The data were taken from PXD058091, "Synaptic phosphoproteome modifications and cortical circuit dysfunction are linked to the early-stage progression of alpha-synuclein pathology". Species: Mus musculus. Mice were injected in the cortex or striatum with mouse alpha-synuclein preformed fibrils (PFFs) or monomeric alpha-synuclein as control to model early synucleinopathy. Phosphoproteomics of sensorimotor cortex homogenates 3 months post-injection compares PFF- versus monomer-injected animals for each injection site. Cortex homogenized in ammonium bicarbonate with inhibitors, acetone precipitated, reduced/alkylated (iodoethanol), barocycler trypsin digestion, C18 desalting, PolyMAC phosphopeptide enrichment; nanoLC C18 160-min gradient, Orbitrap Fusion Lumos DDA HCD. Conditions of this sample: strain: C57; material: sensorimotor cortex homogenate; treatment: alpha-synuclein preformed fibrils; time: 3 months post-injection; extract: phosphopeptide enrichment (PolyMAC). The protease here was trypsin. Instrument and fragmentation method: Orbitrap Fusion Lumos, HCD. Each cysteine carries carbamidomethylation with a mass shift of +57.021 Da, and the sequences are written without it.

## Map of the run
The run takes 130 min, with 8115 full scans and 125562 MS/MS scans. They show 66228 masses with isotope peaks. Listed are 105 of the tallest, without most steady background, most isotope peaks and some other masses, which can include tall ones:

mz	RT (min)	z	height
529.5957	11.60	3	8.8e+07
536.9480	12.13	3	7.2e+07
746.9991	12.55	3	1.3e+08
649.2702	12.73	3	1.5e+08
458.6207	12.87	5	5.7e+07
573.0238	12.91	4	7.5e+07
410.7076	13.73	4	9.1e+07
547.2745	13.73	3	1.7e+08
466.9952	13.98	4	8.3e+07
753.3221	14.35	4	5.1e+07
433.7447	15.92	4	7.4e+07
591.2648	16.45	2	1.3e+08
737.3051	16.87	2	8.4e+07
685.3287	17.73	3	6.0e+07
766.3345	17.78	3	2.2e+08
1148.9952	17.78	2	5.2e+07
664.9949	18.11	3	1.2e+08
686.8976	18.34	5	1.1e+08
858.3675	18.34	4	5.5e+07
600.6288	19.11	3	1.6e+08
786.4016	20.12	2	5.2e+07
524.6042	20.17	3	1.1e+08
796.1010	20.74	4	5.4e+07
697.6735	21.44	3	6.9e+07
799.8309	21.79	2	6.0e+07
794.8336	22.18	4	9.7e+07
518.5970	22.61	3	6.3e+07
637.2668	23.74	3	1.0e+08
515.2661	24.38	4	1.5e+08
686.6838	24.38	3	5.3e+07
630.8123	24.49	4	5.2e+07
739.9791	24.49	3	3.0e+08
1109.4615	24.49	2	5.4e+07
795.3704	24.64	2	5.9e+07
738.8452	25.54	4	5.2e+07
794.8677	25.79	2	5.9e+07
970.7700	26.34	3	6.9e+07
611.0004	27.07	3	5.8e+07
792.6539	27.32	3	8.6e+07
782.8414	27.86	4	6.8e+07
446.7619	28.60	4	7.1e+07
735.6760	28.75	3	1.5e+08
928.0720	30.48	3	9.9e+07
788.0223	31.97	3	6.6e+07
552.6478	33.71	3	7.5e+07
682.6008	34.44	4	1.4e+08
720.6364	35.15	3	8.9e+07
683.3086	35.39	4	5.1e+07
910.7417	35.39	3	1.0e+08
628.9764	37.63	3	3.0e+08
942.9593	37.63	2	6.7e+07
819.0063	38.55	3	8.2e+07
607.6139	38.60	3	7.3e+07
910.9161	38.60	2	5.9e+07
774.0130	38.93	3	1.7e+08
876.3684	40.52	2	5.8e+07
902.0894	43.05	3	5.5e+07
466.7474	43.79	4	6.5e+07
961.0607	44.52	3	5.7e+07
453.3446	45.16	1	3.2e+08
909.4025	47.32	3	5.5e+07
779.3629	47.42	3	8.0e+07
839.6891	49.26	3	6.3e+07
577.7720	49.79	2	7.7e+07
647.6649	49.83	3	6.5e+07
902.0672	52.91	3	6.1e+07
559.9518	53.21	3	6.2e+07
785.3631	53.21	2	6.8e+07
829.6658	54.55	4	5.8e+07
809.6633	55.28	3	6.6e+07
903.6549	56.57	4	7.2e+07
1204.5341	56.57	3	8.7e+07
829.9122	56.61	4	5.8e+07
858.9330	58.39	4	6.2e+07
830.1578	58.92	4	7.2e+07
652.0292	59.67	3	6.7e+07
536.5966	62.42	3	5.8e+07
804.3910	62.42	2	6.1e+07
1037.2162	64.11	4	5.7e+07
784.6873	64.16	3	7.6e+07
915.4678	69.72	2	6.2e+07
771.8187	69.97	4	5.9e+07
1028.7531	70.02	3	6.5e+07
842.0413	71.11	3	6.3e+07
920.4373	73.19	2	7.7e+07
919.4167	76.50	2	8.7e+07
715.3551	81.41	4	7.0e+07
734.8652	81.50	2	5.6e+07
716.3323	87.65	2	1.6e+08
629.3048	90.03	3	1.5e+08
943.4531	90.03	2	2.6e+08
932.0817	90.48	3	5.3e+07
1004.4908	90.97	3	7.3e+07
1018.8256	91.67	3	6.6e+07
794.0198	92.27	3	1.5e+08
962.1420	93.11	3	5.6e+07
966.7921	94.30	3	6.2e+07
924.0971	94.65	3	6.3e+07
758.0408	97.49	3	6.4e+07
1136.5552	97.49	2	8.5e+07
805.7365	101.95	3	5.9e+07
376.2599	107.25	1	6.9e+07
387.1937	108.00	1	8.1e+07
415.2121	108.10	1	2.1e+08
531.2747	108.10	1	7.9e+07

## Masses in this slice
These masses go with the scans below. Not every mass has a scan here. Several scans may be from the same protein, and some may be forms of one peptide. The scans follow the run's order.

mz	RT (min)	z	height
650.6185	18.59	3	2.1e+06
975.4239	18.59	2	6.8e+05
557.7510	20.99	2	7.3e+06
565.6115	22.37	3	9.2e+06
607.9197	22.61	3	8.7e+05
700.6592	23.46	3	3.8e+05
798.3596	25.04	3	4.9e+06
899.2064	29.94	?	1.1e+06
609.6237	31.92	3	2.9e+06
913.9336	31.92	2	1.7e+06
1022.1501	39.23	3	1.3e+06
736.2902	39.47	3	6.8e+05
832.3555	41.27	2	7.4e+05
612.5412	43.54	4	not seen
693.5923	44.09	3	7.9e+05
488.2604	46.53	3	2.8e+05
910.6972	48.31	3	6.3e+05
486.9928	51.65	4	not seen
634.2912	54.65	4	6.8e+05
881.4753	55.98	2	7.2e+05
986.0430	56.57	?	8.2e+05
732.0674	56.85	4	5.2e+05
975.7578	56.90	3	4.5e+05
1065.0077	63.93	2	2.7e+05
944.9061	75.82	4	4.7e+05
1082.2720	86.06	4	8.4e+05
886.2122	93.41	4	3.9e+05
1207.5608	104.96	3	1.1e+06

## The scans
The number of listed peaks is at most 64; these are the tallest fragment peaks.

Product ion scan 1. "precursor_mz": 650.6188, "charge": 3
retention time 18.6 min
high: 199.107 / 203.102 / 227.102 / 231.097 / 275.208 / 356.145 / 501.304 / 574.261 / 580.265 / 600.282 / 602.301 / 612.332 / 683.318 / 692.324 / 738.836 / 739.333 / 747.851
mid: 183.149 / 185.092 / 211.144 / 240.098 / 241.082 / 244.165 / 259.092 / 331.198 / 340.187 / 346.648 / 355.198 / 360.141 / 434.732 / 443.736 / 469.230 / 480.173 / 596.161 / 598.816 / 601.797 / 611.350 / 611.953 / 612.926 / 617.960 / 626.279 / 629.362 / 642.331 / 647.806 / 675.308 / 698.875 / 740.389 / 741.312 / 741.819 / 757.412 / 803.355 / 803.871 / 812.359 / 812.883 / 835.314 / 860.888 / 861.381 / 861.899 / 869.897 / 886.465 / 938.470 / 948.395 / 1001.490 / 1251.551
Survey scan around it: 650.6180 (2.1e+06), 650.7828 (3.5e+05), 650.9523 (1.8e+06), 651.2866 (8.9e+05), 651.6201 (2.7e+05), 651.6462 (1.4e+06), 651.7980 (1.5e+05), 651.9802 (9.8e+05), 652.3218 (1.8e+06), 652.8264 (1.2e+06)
Fragment assignments: 275.208 y2; 501.304 y4; 629.362 y5; 886.465 y7; 443.736 y7^2; 1001.490 y8; 741.312 y12^2; 612.926 y15^3; 211.144 b2; 340.187 b3; 469.230 b4; 611.350 y5-18; 612.332 y5-17; 740.389 y6-17; 434.732 y7-18^2; 600.282 y10-98^2; 692.324 y12-98^2; 869.897 y15-98^2; 183.149 a2; 617.960 prec-98^3; 355.198 int(PEK); 356.145 int(PEE); 596.161 int(PSS(ph)ED); 741.819 y12^2 isotope
Best candidate: LPEEPSS(ph)EDEQQPEKK (90%); alternatively LPEEPS(ph)SEDEQQPEKK (10%)
The peaks do not settle the modification site.
From: Intersectin-1 (Itsn1, Q9Z0R4)

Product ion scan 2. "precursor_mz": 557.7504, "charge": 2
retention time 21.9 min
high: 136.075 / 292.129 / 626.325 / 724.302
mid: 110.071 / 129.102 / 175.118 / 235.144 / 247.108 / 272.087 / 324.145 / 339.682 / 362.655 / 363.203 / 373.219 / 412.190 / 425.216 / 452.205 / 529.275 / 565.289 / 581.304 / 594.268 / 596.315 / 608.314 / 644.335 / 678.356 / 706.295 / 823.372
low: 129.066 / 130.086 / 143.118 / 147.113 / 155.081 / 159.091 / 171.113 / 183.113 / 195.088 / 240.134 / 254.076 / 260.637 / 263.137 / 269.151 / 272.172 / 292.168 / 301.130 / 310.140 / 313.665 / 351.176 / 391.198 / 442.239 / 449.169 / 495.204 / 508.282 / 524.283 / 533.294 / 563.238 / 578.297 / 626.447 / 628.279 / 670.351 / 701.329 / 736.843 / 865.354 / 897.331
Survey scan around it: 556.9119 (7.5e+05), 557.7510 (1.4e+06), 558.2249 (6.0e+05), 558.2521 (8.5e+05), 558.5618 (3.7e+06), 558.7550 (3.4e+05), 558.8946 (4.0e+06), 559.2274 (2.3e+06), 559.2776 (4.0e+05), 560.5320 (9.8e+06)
Fragment assignments: 175.118 y1; 373.219 y3; 724.302 y6; 362.655 y6^2; 823.372 y7; 412.190 y7^2; 129.066 b2; 292.129 b3; 391.198 b4; 442.239 y4-98; 529.275 y5-98; 626.325 y6-98; 706.295 y6-18; 313.665 y6-98^2; 363.203 y7-98^2; 235.144 int(YV-28); 263.137 int(YV); 136.075 Y immonium
Best candidate: GAYVPSS(ph)PTR (90%); alternatively GAYVPS(ph)SPTR (5%)
The peaks do not settle the modification site.
From: WD repeat domain phosphoinositide-interacting protein 2 (Wipi2, Q80W47)

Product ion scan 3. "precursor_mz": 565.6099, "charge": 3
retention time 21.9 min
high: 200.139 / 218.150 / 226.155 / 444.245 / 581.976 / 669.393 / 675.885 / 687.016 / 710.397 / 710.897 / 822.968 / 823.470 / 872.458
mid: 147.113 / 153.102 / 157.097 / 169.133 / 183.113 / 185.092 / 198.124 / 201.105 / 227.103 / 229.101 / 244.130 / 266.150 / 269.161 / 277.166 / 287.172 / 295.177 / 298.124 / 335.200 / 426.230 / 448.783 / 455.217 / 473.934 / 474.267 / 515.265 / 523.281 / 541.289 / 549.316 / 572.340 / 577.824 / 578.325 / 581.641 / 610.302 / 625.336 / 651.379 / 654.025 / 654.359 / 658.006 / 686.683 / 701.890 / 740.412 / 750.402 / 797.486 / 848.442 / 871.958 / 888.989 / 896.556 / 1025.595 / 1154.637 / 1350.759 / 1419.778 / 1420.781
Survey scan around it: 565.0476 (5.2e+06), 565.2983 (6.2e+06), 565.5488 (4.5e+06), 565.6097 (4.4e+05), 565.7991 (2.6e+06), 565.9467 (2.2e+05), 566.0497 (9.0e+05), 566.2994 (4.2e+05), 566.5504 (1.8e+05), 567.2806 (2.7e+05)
Fragment assignments: 147.113 y1; 218.150 y2; 200.139 y2-18; 287.172 y3-18; 610.302 y11-17^2
Best candidate: EEVTELMSQIETSAK (45%); alternatively something unlisted (55%)
From: GRIP and coiled-coil domain-containing protein 2 (Gcc2, Q8CHG3), if the peptide is right

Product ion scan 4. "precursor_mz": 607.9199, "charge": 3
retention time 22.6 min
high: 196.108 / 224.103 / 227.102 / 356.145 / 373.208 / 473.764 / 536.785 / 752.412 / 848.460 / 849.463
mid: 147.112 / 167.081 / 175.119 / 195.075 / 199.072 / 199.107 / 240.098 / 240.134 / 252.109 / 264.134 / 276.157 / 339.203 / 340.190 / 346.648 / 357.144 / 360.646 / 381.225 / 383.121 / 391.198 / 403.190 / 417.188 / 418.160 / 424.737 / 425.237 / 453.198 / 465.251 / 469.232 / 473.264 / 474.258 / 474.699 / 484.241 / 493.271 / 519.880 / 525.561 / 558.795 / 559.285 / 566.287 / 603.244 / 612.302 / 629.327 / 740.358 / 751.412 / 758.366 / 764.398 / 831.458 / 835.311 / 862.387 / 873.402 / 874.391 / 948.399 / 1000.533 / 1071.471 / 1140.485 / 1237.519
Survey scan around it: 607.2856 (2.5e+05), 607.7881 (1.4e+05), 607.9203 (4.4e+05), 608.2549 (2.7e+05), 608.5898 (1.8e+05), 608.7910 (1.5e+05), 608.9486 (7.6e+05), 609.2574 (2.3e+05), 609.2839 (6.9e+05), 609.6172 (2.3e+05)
Against scan 1, the neutral mass is about 128.10 Da lighter. The peaks in common include that scan's b3 and b4. Moved by the same mass: scan 1's y2 to 147.112 (y1 here), y4 to 373.208 (y3 here), y7 to 758.366 (y6 here), y8 to 873.402 (y7 here).
Fragment assignments: 147.112 y1; 276.157 y2; 373.208 y3; 629.327 y5; 758.366 y6; 873.402 y7; 340.190 b3; 469.232 b4; 566.287 b5; 484.241 y4-17; 612.302 y5-17; 740.358 y6-18; 1071.471 y9-98
Best candidate: LPEEPSS(ph)EDEQQPEK (65%); alternatively LPEEPS(ph)SEDEQQPEK (30%)
The peaks do not settle the modification site.
From: Intersectin-1 (Itsn1, Q9Z0R4)

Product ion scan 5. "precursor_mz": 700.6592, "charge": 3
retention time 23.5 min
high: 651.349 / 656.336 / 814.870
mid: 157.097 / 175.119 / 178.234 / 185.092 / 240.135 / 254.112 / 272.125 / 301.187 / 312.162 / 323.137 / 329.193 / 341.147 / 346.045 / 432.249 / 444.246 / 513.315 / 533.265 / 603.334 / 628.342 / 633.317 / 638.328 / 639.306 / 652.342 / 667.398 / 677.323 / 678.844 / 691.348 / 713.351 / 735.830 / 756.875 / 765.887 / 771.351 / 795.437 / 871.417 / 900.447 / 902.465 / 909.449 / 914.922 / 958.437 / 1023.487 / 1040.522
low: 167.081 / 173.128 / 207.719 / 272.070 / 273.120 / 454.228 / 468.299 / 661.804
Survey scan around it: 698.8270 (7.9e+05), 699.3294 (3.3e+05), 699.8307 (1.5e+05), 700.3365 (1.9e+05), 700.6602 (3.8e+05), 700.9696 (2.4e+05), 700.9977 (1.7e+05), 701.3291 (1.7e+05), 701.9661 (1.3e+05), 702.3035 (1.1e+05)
Fragment assignments: 175.119 y1; 533.265 y5; 677.323 y7; 902.465 y9; 735.830 y14^2; 771.351 y15^2; 814.870 y16^2; 871.417 y17^2; 914.922 y18^2; 958.437 y19^2; 185.092 b2; 272.125 b3; 765.887 y16-98^2; 909.449 y19-98^2; 167.081 b2-18; 254.112 b3-18; 341.147 b4-18; 454.228 b5-18; 157.097 a2; 273.120 int(SAN)
Best candidate: SPSSLSANVTSS(ph)PKGSPSSSR (70%); alternatively SPSSLSANVTS(ph)SPKGSPSSSR (15%); alternatively SPSSLSANVT(ph)SSPKGSPSSSR (10%)
The peaks do not settle the modification site.
From: Ubiquitin carboxyl-terminal hydrolase 32 (Usp32, F8VPZ3)

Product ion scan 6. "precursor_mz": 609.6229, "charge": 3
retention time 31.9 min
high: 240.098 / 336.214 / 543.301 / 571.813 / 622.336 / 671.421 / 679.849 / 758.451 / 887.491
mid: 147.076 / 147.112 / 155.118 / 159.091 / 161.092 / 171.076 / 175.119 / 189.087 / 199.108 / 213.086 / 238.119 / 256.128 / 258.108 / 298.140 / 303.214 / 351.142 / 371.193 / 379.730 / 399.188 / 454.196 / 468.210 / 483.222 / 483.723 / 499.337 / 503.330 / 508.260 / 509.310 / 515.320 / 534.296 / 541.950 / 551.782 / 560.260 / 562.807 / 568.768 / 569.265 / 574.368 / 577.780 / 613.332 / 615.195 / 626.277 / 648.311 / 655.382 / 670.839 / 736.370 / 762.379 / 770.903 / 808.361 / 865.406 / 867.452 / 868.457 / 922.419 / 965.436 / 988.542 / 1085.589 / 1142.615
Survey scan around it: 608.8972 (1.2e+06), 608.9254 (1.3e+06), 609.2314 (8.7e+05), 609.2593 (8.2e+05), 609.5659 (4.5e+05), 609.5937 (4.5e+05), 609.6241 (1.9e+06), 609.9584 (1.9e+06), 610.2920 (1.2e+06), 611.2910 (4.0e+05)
Fragment assignments: 175.119 y1; 303.214 y2; 503.330 y4; 574.368 y5; 671.421 y6; 336.214 y6^2; 758.451 y7; 379.730 y7^2; 887.491 y8; 988.542 y9; 1085.589 y10; 543.301 y10^2; 1142.615 y11; 571.813 y11^2; 622.336 y12^2; 679.849 y13^2; 189.087 b2; 534.296 y10-18^2; 562.807 y11-18^2; 613.332 y12-18^2; 670.839 y13-18^2; 770.903 y15-98^2; 171.076 b2-18; 258.108 b3-98; 371.193 b4-98; 161.092 a2; 199.108 int(PT); 238.119 int(TGP-18); 256.128 int(TGP)
Best candidate: STS(ph)IDTGPTESPASLKR (95%)
From: Intersectin-1 (Itsn1, Q9Z0R4)

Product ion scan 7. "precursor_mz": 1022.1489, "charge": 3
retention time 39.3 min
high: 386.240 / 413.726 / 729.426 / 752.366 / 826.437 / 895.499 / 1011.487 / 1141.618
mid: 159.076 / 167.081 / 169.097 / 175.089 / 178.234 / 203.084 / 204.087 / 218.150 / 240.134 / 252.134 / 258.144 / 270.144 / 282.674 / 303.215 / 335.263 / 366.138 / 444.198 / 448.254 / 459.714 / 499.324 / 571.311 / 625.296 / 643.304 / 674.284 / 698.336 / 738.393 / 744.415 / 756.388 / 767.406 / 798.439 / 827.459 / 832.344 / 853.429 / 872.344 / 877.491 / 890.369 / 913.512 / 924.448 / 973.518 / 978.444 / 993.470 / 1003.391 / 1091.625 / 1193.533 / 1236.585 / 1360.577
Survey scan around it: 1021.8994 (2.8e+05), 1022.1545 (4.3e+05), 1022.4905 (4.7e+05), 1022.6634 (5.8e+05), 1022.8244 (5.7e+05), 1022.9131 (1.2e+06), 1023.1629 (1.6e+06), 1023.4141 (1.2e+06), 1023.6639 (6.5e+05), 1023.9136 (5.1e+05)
Fragment assignments: 218.150 y2; 386.240 y4; 499.324 y5; 744.415 y8; 973.518 y10; 1141.618 y12; 571.311 y12^2; 159.076 b2; 1011.487 b11-98; 1360.577 b14-18; 240.134 int(PAA); 252.134 int(PAT-18); 270.144 int(PAT)
Best candidate: SAT(ph)PATDGRATPATEESTVPATQSSALPAAK (45%); alternatively SATPATDGRAT(ph)PATEESTVPATQSSALPAAK (25%); alternatively SATPAT(ph)DGRATPATEESTVPATQSSALPAAK (10%); alternatively S(ph)ATPATDGRATPATEESTVPATQSSALPAAK (5%); alternatively something unlisted (15%)
The peaks do not settle the modification site.
From: CaM kinase-like vesicle-associated protein (Camkv, Q3UHL1)

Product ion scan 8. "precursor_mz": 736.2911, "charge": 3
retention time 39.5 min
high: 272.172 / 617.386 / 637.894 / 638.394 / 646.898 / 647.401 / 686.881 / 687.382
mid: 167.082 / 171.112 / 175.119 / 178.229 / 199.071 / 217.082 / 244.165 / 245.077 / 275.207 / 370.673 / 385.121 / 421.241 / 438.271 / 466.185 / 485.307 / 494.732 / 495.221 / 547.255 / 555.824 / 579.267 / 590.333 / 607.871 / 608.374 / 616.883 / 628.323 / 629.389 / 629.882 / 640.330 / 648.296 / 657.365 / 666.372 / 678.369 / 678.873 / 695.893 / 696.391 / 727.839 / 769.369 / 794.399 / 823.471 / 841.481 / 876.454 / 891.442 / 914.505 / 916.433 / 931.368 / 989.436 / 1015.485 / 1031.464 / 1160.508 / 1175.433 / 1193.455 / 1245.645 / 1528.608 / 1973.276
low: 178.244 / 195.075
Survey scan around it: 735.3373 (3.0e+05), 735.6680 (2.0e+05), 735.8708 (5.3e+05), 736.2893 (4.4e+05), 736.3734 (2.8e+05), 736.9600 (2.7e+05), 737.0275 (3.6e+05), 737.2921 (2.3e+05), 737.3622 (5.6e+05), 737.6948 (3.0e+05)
Fragment assignments: 275.207 y2; 438.271 y3; 640.330 y5; 769.369 y6; 916.433 y7; 1031.464 y8; 1160.508 y9; 547.255 b5; 421.241 y3-17; 1193.455 b11-98
Best candidate: KMADTS(ph)SMDEDFESDYKK (50%); alternatively KMADTSS(ph)MDEDFESDYKK (35%); alternatively something unlisted (15%)
The peaks do not settle the modification site.
From: Ubiquitin carboxyl-terminal hydrolase 32 (Usp32, F8VPZ3)

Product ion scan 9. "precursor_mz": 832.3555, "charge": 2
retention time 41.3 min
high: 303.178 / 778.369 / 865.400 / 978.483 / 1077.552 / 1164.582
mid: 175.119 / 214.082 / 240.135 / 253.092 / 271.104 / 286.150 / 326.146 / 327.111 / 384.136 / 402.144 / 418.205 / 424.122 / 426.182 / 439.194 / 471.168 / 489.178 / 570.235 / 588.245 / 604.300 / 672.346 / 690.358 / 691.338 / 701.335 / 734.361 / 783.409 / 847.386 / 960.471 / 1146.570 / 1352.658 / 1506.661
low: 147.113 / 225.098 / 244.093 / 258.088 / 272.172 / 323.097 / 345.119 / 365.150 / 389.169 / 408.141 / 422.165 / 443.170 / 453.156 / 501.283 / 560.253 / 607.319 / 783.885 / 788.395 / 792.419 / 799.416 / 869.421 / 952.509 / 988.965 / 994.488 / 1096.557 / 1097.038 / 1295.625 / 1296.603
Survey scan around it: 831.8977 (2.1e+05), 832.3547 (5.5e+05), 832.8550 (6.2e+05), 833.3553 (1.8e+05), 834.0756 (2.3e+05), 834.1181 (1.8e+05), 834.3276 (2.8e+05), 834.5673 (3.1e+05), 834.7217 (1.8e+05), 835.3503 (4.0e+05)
Fragment assignments: 175.119 y1; 303.178 y2; 418.205 y3; 604.300 y5; 691.338 y6; 778.369 y7; 865.400 y8; 978.483 y9; 1077.552 y10; 1164.582 y11; 1295.625 y12; 1352.658 y13; 286.150 y2-17; 847.386 y8-18; 960.471 y9-18; 1146.570 y11-18; 214.082 b3-98; 271.104 b4-98; 402.144 b5-98; 489.178 b6-98; 588.245 b7-98; 701.335 b8-98; 244.093 int(DQ); 389.169 int(SSVD)
Best candidate: SGS(ph)GMSVISSSSVDQR (70%); alternatively S(ph)GSGMSVISSSSVDQR (30%)
The peaks do not settle the modification site.
From: Intersectin-1 (Itsn1, Q9Z0R4)

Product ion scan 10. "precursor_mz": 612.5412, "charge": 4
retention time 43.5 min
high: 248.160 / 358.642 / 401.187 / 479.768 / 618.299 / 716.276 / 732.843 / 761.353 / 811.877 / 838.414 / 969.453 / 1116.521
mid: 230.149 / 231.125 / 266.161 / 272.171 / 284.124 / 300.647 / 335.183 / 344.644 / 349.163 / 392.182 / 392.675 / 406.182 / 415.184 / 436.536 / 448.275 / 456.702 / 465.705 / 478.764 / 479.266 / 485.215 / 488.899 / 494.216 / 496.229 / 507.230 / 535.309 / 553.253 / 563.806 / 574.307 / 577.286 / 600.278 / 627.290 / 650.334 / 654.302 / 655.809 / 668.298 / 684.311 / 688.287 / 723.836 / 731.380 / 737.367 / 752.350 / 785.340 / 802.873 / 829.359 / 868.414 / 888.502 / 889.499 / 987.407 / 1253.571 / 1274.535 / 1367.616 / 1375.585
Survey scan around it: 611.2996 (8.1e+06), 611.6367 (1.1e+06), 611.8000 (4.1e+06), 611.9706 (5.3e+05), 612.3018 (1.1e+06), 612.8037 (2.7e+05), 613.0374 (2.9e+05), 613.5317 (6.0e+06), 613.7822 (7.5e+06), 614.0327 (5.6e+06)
Fragment assignments: no ion series assigned
Best candidate: no confident match

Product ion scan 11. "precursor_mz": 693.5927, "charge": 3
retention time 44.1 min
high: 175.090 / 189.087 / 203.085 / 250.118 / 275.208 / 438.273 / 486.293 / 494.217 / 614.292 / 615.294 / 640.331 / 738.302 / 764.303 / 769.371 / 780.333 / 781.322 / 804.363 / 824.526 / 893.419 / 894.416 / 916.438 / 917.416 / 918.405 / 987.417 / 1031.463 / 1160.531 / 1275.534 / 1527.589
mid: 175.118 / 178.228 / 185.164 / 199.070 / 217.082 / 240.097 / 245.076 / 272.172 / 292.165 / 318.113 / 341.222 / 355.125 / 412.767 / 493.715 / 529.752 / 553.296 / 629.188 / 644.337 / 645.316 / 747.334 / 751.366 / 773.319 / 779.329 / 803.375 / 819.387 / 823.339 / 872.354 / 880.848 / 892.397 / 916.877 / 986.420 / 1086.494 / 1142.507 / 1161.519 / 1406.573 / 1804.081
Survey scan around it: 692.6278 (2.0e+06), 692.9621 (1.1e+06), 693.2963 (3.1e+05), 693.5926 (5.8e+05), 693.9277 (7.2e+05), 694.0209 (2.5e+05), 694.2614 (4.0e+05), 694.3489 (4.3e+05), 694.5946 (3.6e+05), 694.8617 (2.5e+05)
Fragment assignments: 275.208 y2; 438.273 y3; 553.296 y4; 640.331 y5; 769.371 y6; 916.438 y7; 1031.463 y8; 1275.534 y10; 1406.573 y11; 203.085 b2; 318.113 b3; 751.366 y6-18; 1142.507 y9-18; 738.302 y12-98^2; 175.090 a2
Best candidate: MADTSS(ph)MDEDFESDYKK (75%); alternatively MADT(ph)SSMDEDFESDYKK (15%); alternatively MADTS(ph)SMDEDFESDYKK (10%)
The peaks do not settle the modification site.
From: Ubiquitin carboxyl-terminal hydrolase 32 (Usp32, F8VPZ3)

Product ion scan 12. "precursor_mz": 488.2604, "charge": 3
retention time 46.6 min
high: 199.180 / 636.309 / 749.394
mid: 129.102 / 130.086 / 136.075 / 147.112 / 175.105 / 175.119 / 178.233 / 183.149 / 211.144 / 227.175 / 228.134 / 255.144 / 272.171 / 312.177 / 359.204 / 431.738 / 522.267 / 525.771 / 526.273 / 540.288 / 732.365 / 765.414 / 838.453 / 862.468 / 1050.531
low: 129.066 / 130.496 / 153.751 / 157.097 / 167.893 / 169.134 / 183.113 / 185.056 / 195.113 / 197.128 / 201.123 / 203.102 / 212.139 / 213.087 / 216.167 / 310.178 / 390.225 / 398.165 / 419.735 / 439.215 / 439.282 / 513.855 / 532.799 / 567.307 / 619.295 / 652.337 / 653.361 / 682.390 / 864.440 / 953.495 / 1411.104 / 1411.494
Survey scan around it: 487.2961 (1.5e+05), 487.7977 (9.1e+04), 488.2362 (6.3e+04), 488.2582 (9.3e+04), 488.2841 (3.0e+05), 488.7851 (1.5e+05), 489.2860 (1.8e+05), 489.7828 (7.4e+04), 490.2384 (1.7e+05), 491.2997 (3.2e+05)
Fragment assignments: 175.119 y1; 312.177 y2; 540.288 y4; 838.453 y7; 1050.531 y9; 525.771 y9^2; 203.102 b2; 175.105 a2; 398.165 int(PDGQ); 526.273 y9^2 isotope
Best candidate: TTPLPDGQILDHR (99%)
From: Inositol-trisphosphate 3-kinase A (Itpka, Q8R071)

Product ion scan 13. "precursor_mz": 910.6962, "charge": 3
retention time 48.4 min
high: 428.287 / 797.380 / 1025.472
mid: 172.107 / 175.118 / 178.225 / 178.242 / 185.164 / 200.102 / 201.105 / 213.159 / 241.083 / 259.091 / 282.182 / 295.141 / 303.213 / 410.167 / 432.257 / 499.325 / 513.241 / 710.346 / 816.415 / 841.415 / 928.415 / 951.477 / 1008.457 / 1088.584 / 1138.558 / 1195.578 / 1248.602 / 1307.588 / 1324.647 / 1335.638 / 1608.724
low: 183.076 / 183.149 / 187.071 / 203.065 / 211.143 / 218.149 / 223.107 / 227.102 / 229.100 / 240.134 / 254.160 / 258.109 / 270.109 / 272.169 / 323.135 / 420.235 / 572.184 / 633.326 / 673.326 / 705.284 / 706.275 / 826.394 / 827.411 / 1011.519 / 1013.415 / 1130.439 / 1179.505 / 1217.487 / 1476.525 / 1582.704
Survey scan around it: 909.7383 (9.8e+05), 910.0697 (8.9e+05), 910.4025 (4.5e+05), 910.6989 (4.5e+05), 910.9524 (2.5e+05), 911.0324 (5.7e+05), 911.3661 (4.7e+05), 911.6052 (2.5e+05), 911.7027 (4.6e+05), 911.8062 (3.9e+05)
Fragment assignments: 175.118 y1; 303.213 y2; 432.257 y3; 710.346 y5; 797.380 y6; 928.415 y7; 1025.472 y8; 513.241 y8^2; 1138.558 y9; 1195.578 y10; 1582.704 y13; 200.102 b2; 1008.457 y8-17; 1307.588 y11-17; 1013.415 y17-17^2; 183.076 b2-17; 270.109 b3-17; 705.284 b7-98; 172.107 a2; 183.149 int(LP-28); 187.071 int(EG); 201.105 int(PM-28); 203.065 int(DS); 211.143 int(LP); 229.100 int(PM); 241.083 int(EE-18); 259.091 int(EE)
Best candidate: QASAS(ph)YDSEEEEEGLPMSYDEKR (55%); alternatively QASASYDS(ph)EEEEEGLPMSYDEKR (35%)
The peaks do not settle the modification site.
From: Bromodomain-containing protein 3 (Brd3, Q8K2F0)

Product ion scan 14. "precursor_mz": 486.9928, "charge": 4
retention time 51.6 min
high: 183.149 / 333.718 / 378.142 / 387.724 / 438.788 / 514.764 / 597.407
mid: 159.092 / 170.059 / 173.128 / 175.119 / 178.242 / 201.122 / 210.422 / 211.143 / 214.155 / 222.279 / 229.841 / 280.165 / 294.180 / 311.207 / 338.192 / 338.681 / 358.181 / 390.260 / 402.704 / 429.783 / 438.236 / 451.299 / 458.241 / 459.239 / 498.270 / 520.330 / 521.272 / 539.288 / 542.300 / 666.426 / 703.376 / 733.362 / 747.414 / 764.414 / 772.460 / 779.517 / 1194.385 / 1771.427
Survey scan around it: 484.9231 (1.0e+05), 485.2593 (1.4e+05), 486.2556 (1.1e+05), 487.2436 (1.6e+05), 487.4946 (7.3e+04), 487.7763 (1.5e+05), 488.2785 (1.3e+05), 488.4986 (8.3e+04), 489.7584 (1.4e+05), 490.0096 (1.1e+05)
Fragment assignments: 294.180 y2; 438.236 y4; 539.288 y5; 733.362 y7; 402.704 y8^2; 459.239 y9^2; 521.272 y5-18; 358.181 y7-18^2; 514.764 y10-17^2; 703.376 b5-98; 159.092 W immonium
Best candidate: KRYS(ph)WVQLAGHTGSFK (70%); alternatively KRY(ph)SWVQLAGHTGSFK (20%)
The peaks do not settle the modification site.
From: Inositol-trisphosphate 3-kinase A (Itpka, Q8R071)

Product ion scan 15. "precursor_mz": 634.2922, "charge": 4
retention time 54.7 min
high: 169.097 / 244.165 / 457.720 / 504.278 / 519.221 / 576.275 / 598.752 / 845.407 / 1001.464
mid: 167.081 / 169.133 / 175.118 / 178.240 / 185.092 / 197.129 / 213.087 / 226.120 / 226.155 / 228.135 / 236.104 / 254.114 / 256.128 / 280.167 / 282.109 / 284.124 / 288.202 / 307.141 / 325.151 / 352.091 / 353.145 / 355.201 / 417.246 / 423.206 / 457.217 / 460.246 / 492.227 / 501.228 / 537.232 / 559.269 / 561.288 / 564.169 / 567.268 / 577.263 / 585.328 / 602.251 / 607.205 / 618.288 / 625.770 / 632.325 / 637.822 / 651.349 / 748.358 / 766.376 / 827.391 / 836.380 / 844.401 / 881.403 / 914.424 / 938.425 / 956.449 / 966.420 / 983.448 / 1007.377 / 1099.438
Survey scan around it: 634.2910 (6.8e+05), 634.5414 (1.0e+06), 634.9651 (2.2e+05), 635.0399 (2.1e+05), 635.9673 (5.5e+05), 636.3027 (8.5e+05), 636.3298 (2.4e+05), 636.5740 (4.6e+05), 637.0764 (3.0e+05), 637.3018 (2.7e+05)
Fragment assignments: 175.118 y1; 288.202 y2; 417.246 y3; 504.278 y4; 651.349 y5; 766.376 y6; 881.403 y7; 938.425 y8; 213.087 b2; 748.358 y6-18; 185.092 a2
Best candidate: DPTLCQHKPLT(ph)PQGDDFSELR (70%); alternatively DPT(ph)LCQHKPLTPQGDDFSELR (15%)
The peaks do not settle the modification site.
From: Ubiquitin carboxyl-terminal hydrolase 32 (Usp32, F8VPZ3)

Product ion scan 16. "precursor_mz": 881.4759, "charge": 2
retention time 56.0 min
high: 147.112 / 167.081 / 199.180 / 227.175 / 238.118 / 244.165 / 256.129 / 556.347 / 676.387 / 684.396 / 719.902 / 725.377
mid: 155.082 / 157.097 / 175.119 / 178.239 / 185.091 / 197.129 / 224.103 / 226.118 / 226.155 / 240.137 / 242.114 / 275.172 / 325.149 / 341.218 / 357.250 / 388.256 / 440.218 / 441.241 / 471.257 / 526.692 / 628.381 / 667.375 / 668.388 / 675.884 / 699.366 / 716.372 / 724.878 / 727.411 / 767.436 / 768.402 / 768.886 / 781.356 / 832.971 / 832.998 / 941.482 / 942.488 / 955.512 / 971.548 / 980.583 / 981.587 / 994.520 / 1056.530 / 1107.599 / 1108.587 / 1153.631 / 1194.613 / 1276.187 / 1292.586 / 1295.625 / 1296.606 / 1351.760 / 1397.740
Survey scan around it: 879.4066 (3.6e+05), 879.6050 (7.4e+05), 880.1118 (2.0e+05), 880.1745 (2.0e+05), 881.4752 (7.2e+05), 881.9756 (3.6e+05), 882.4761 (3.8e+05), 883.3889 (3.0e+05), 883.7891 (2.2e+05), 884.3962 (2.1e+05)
Fragment assignments: 147.112 y1; 244.165 y2; 357.250 y3; 684.396 y6; 724.878 y13^2; 768.402 y14^2; 227.175 b2; 226.155 y2-18; 667.375 y6-17; 675.884 y13-98^2; 716.372 y13-17^2; 767.436 b8-17; 980.583 b10-98; 199.180 a2; 224.103 int(SPG-18); 238.118 int(PGT-18); 242.114 int(SPG); 256.129 int(PGT); 471.257 int(PGTSK); 981.587 b10-98 isotope
Best candidate: LLSPGTSKIT(ph)PTELPK (75%); alternatively LLSPGTS(ph)KITPTELPK (10%); alternatively something unlisted (15%)
The peaks do not settle the modification site.
From: Intersectin-1 (Itsn1, Q9Z0R4)

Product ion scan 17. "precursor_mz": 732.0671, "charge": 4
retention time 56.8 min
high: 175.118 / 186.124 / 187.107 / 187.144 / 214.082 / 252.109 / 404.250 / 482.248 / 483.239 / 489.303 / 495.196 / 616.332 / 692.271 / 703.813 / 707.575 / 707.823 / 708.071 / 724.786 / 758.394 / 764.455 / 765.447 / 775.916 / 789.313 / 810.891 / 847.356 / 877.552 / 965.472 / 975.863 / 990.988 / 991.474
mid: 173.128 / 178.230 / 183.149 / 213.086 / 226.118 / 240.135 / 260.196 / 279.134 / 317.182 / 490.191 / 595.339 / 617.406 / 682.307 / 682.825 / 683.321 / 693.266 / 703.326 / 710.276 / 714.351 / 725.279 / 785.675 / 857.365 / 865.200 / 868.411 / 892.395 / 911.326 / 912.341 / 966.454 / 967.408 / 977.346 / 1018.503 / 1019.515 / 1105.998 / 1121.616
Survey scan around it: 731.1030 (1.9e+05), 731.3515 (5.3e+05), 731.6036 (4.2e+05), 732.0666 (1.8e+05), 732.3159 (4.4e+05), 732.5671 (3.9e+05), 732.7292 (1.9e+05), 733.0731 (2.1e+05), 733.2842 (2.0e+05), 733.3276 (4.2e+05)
Fragment assignments: 260.196 y2; 489.303 y5; 617.406 y6; 764.455 y7; 877.552 y8; 1121.616 y10; 252.109 b2; 495.196 b4; 710.276 b6; 847.356 b7; 810.891 y15-98^2; 692.271 b6-18; 693.266 b6-17; 724.786 b13-98^2; 789.313 b14-98^2; 911.326 b16-98^2; 975.863 b17-98^2; 707.575 prec-98^4; 707.823 prec-98^4 isotope; 708.071 prec-98^4 2nd isotope
Best candidate: HNQDSQHCSLS(ph)GDEEDELFKGATLK (90%); alternatively HNQDSQHCS(ph)LSGDEEDELFKGATLK (10%)
The peaks do not settle the modification site.
From: FK506-binding protein 15 (Fkbp15, Q6P9Q6)

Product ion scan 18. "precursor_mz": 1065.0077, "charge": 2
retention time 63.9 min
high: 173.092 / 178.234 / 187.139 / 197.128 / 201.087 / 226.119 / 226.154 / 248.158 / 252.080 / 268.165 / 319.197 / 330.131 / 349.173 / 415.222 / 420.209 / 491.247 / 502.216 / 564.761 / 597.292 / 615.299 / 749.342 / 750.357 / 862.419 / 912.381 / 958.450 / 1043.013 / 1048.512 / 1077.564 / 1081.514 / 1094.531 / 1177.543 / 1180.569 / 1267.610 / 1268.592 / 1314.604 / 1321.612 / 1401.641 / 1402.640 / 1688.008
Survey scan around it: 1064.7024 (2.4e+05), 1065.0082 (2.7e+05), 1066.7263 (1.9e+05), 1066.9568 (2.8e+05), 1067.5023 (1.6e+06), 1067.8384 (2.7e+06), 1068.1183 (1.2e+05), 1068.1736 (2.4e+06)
Fragment assignments: 349.173 y3; 420.209 y4; 491.247 y5; 749.342 y8; 862.419 y9; 1048.512 y10; 1177.543 y11; 1314.604 y12; 1401.641 y13; 415.222 b4; 615.299 b6; 1081.514 b10; 1267.610 b11; 197.128 b2-18; 268.165 b3-18; 597.292 b6-18; 173.092 int(TA); 201.087 int(AE); 330.131 int(AEE); 1402.640 y13 isotope
Best candidate: ITAEEAISHEWISGNAASDK (99%)
From: CaM kinase-like vesicle-associated protein (Camkv, Q3UHL1)

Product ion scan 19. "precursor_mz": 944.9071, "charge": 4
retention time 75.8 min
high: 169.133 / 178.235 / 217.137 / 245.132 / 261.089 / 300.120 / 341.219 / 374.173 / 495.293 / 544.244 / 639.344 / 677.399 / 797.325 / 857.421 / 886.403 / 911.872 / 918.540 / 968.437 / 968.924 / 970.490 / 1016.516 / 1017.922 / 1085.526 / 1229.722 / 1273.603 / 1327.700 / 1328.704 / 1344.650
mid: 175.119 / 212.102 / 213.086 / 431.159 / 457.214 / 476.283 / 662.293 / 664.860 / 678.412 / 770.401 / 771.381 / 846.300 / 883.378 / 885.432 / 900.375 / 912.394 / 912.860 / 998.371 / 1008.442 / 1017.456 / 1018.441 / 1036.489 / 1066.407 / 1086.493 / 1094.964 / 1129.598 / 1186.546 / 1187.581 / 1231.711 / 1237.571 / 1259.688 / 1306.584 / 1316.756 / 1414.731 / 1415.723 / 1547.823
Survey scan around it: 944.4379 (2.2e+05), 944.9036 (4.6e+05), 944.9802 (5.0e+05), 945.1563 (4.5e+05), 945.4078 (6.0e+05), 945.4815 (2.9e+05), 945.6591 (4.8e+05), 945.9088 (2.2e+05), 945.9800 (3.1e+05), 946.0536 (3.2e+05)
Fragment assignments: 175.119 y1; 476.283 y4; 639.344 y5; 770.401 y6; 857.421 y7; 970.490 y8; 1085.526 y9; 1273.603 y11; 1344.650 y12; 1066.407 b22^2; 457.214 b5-98; 544.244 b6-98; 998.371 b10-98; 846.300 b16-18^2; 911.872 b19-98^2; 212.102 int(PGG)
Best candidate: S(ph)SSRGSSEAS(ph)PSRDASPGGPGGPGFASTDISMYTLSR (15%); alternatively SSS(ph)RGSSEAS(ph)PSRDASPGGPGGPGFASTDISMYTLSR (15%); alternatively SS(ph)SRGSSEAS(ph)PSRDASPGGPGGPGFASTDISMYTLSR (10%); alternatively S(ph)SSRGSS(ph)EASPSRDASPGGPGGPGFASTDISMYTLSR (5%); alternatively something unlisted (55%)
The peaks do not settle the modification site.
From: Voltage-dependent calcium channel gamma-8 subunit (Cacng8, Q8VHW2), if the peptide is right

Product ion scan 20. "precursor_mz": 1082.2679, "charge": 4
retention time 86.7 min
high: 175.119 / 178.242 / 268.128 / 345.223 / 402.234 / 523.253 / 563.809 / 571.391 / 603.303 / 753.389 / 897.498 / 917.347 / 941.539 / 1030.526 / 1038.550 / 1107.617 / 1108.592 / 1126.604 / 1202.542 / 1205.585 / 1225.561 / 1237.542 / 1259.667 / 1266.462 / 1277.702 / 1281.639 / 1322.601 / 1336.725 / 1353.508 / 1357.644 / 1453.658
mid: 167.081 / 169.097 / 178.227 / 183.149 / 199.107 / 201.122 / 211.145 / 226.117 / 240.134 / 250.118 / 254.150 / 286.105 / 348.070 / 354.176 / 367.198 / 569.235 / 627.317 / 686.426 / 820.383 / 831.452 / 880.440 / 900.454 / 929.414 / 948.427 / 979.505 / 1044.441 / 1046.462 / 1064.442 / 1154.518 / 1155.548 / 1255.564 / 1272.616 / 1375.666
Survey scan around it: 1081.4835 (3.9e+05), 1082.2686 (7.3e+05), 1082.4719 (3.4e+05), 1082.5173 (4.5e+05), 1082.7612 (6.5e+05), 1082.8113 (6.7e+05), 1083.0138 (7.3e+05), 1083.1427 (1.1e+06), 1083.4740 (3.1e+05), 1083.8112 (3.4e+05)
Fragment assignments: 402.234 y4; 569.235 y5; 917.347 y8; 1266.462 y11; 1353.508 y12; 897.498 b8; 1126.604 b10; 563.809 b10^2; 1336.725 b12; 1108.592 b10-18; 1272.616 b24-17^2
Best candidate: LLEKNEGITQPLPDSPKPMGTDQAIDALSSDFTCSS(ph)PTGK (50%); alternatively LLEKNEGITQPLPDSPKPMGTDQAIDALSSDFTCS(ph)SPTGK (5%); alternatively something unlisted (45%)
The peaks do not settle the modification site.
From: Calpastatin (Cast, P51125), if the peptide is right

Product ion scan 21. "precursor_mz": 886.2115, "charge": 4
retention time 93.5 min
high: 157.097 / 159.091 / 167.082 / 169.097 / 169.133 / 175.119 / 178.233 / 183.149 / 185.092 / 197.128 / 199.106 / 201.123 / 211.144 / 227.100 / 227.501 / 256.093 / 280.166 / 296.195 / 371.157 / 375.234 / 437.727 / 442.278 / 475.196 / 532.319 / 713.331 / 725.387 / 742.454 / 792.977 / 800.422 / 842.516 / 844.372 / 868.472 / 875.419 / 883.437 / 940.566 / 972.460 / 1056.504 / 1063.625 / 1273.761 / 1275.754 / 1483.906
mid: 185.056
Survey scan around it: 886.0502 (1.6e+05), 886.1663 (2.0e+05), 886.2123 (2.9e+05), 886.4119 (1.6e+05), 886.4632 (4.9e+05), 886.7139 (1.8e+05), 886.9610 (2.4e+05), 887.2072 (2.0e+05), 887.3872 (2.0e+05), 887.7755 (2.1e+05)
Fragment assignments: 175.119 y1; 442.278 y4; 725.387 y7; 1063.625 y10; 532.319 y10^2; 1273.761 y12; 1483.906 y14; 742.454 y14^2; 792.977 y15^2; 842.516 y16^2; 940.566 y18^2; 185.056 b2-18; 256.093 b3-18; 169.097 int(AP); 169.133 int(PV-28); 183.149 int(PI-28); 197.128 int(PV); 199.106 int(TP); 201.123 int(SL); 211.144 int(PI); 227.100 int(EP); 296.195 int(PVV); 371.157 int(PASD); 475.196 int(PS(ph)PI)
Best candidate: DSAAPS(ph)PIPASDSLSADPVVTPLPLPLKPGEPGLR (45%); alternatively DS(ph)AAPSPIPASDSLSADPVVTPLPLPLKPGEPGLR (20%); alternatively DSAAPSPIPASDSLS(ph)ADPVVTPLPLPLKPGEPGLR (10%); alternatively DSAAPSPIPASDS(ph)LSADPVVTPLPLPLKPGEPGLR (10%); alternatively something unlisted (15%)
The peaks do not settle the modification site.
From: FK506-binding protein 15 (Fkbp15, Q6P9Q6), if the peptide is right

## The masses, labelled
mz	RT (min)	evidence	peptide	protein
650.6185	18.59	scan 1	LPEEPSS(ph)EDEQQPEKK (site uncertain)	Itsn1
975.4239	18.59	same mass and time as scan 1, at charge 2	LPEEPSS(ph)EDEQQPEKK (site uncertain)	Itsn1
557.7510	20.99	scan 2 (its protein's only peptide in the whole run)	GAYVPSS(ph)PTR (site uncertain)	Wipi2 (rests on one peptide)
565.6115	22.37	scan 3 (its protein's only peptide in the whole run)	EEVTELMSQIETSAK (only a guess)	Gcc2, if the peptide is right (rests on one peptide)
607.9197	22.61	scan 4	LPEEPSS(ph)EDEQQPEK (site uncertain)	Itsn1
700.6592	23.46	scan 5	SPSSLSANVTSS(ph)PKGSPSSSR (site uncertain)	Usp32
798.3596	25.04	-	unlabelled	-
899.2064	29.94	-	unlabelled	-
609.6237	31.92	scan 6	STS(ph)IDTGPTESPASLKR	Itsn1
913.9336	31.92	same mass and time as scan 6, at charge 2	STS(ph)IDTGPTESPASLKR	Itsn1
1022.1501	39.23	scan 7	SAT(ph)PATDGRATPATEESTVPATQSSALPAAK (site uncertain)	Camkv
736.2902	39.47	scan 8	KMADTS(ph)SMDEDFESDYKK (site uncertain)	Usp32
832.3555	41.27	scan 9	SGS(ph)GMSVISSSSVDQR (site uncertain)	Itsn1
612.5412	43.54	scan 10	unlabelled	-
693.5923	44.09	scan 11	MADTSS(ph)MDEDFESDYKK (site uncertain)	Usp32
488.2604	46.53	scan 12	TTPLPDGQILDHR	Itpka
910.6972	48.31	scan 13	QASAS(ph)YDSEEEEEGLPMSYDEKR (site uncertain)	Brd3
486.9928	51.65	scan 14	KRYS(ph)WVQLAGHTGSFK (site uncertain)	Itpka
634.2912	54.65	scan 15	DPTLCQHKPLT(ph)PQGDDFSELR (site uncertain)	Usp32
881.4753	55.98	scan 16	LLSPGTSKIT(ph)PTELPK (site uncertain)	Itsn1
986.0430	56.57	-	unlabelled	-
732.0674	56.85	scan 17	HNQDSQHCSLS(ph)GDEEDELFKGATLK (site uncertain)	Fkbp15
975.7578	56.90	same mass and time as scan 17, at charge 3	HNQDSQHCSLS(ph)GDEEDELFKGATLK (site uncertain)	Fkbp15
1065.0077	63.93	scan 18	ITAEEAISHEWISGNAASDK	Camkv
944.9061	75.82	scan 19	S(ph)SSRGSSEAS(ph)PSRDASPGGPGGPGFASTDISMYTLSR (only a guess)	Cacng8, if the peptide is right
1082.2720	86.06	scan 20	LLEKNEGITQPLPDSPKPMGTDQAIDALSSDFTCSS(ph)PTGK (uncertain)	Cast, if the peptide is right
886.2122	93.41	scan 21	DSAAPS(ph)PIPASDSLSADPVVTPLPLPLKPGEPGLR (only a guess)	Fkbp15, if the peptide is right
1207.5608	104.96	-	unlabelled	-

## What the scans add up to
- Scans 1, 4, 6, 9 and 16: 5 peptides of Intersectin-1 (Itsn1, Q9Z0R4). These scans cover residues 313-344, 969-985 and 1128-1143 of its 1714 residues.
- Scans 5, 8, 11 and 15: 4 peptides of Ubiquitin carboxyl-terminal hydrolase 32 (Usp32, F8VPZ3). These scans cover residues 1316-1336, 1361-1381 and 1582-1599 of its 1604 residues.
- Scans 7 and 18: 2 peptides of CaM kinase-like vesicle-associated protein (Camkv, Q3UHL1). These scans cover residues 275-294 and 436-466 of its 512 residues.
- Scans 12 and 14: 2 peptides of Inositol-trisphosphate 3-kinase A (Itpka, Q8R071). These scans cover residues 182-197 and 418-430 of its 459 residues.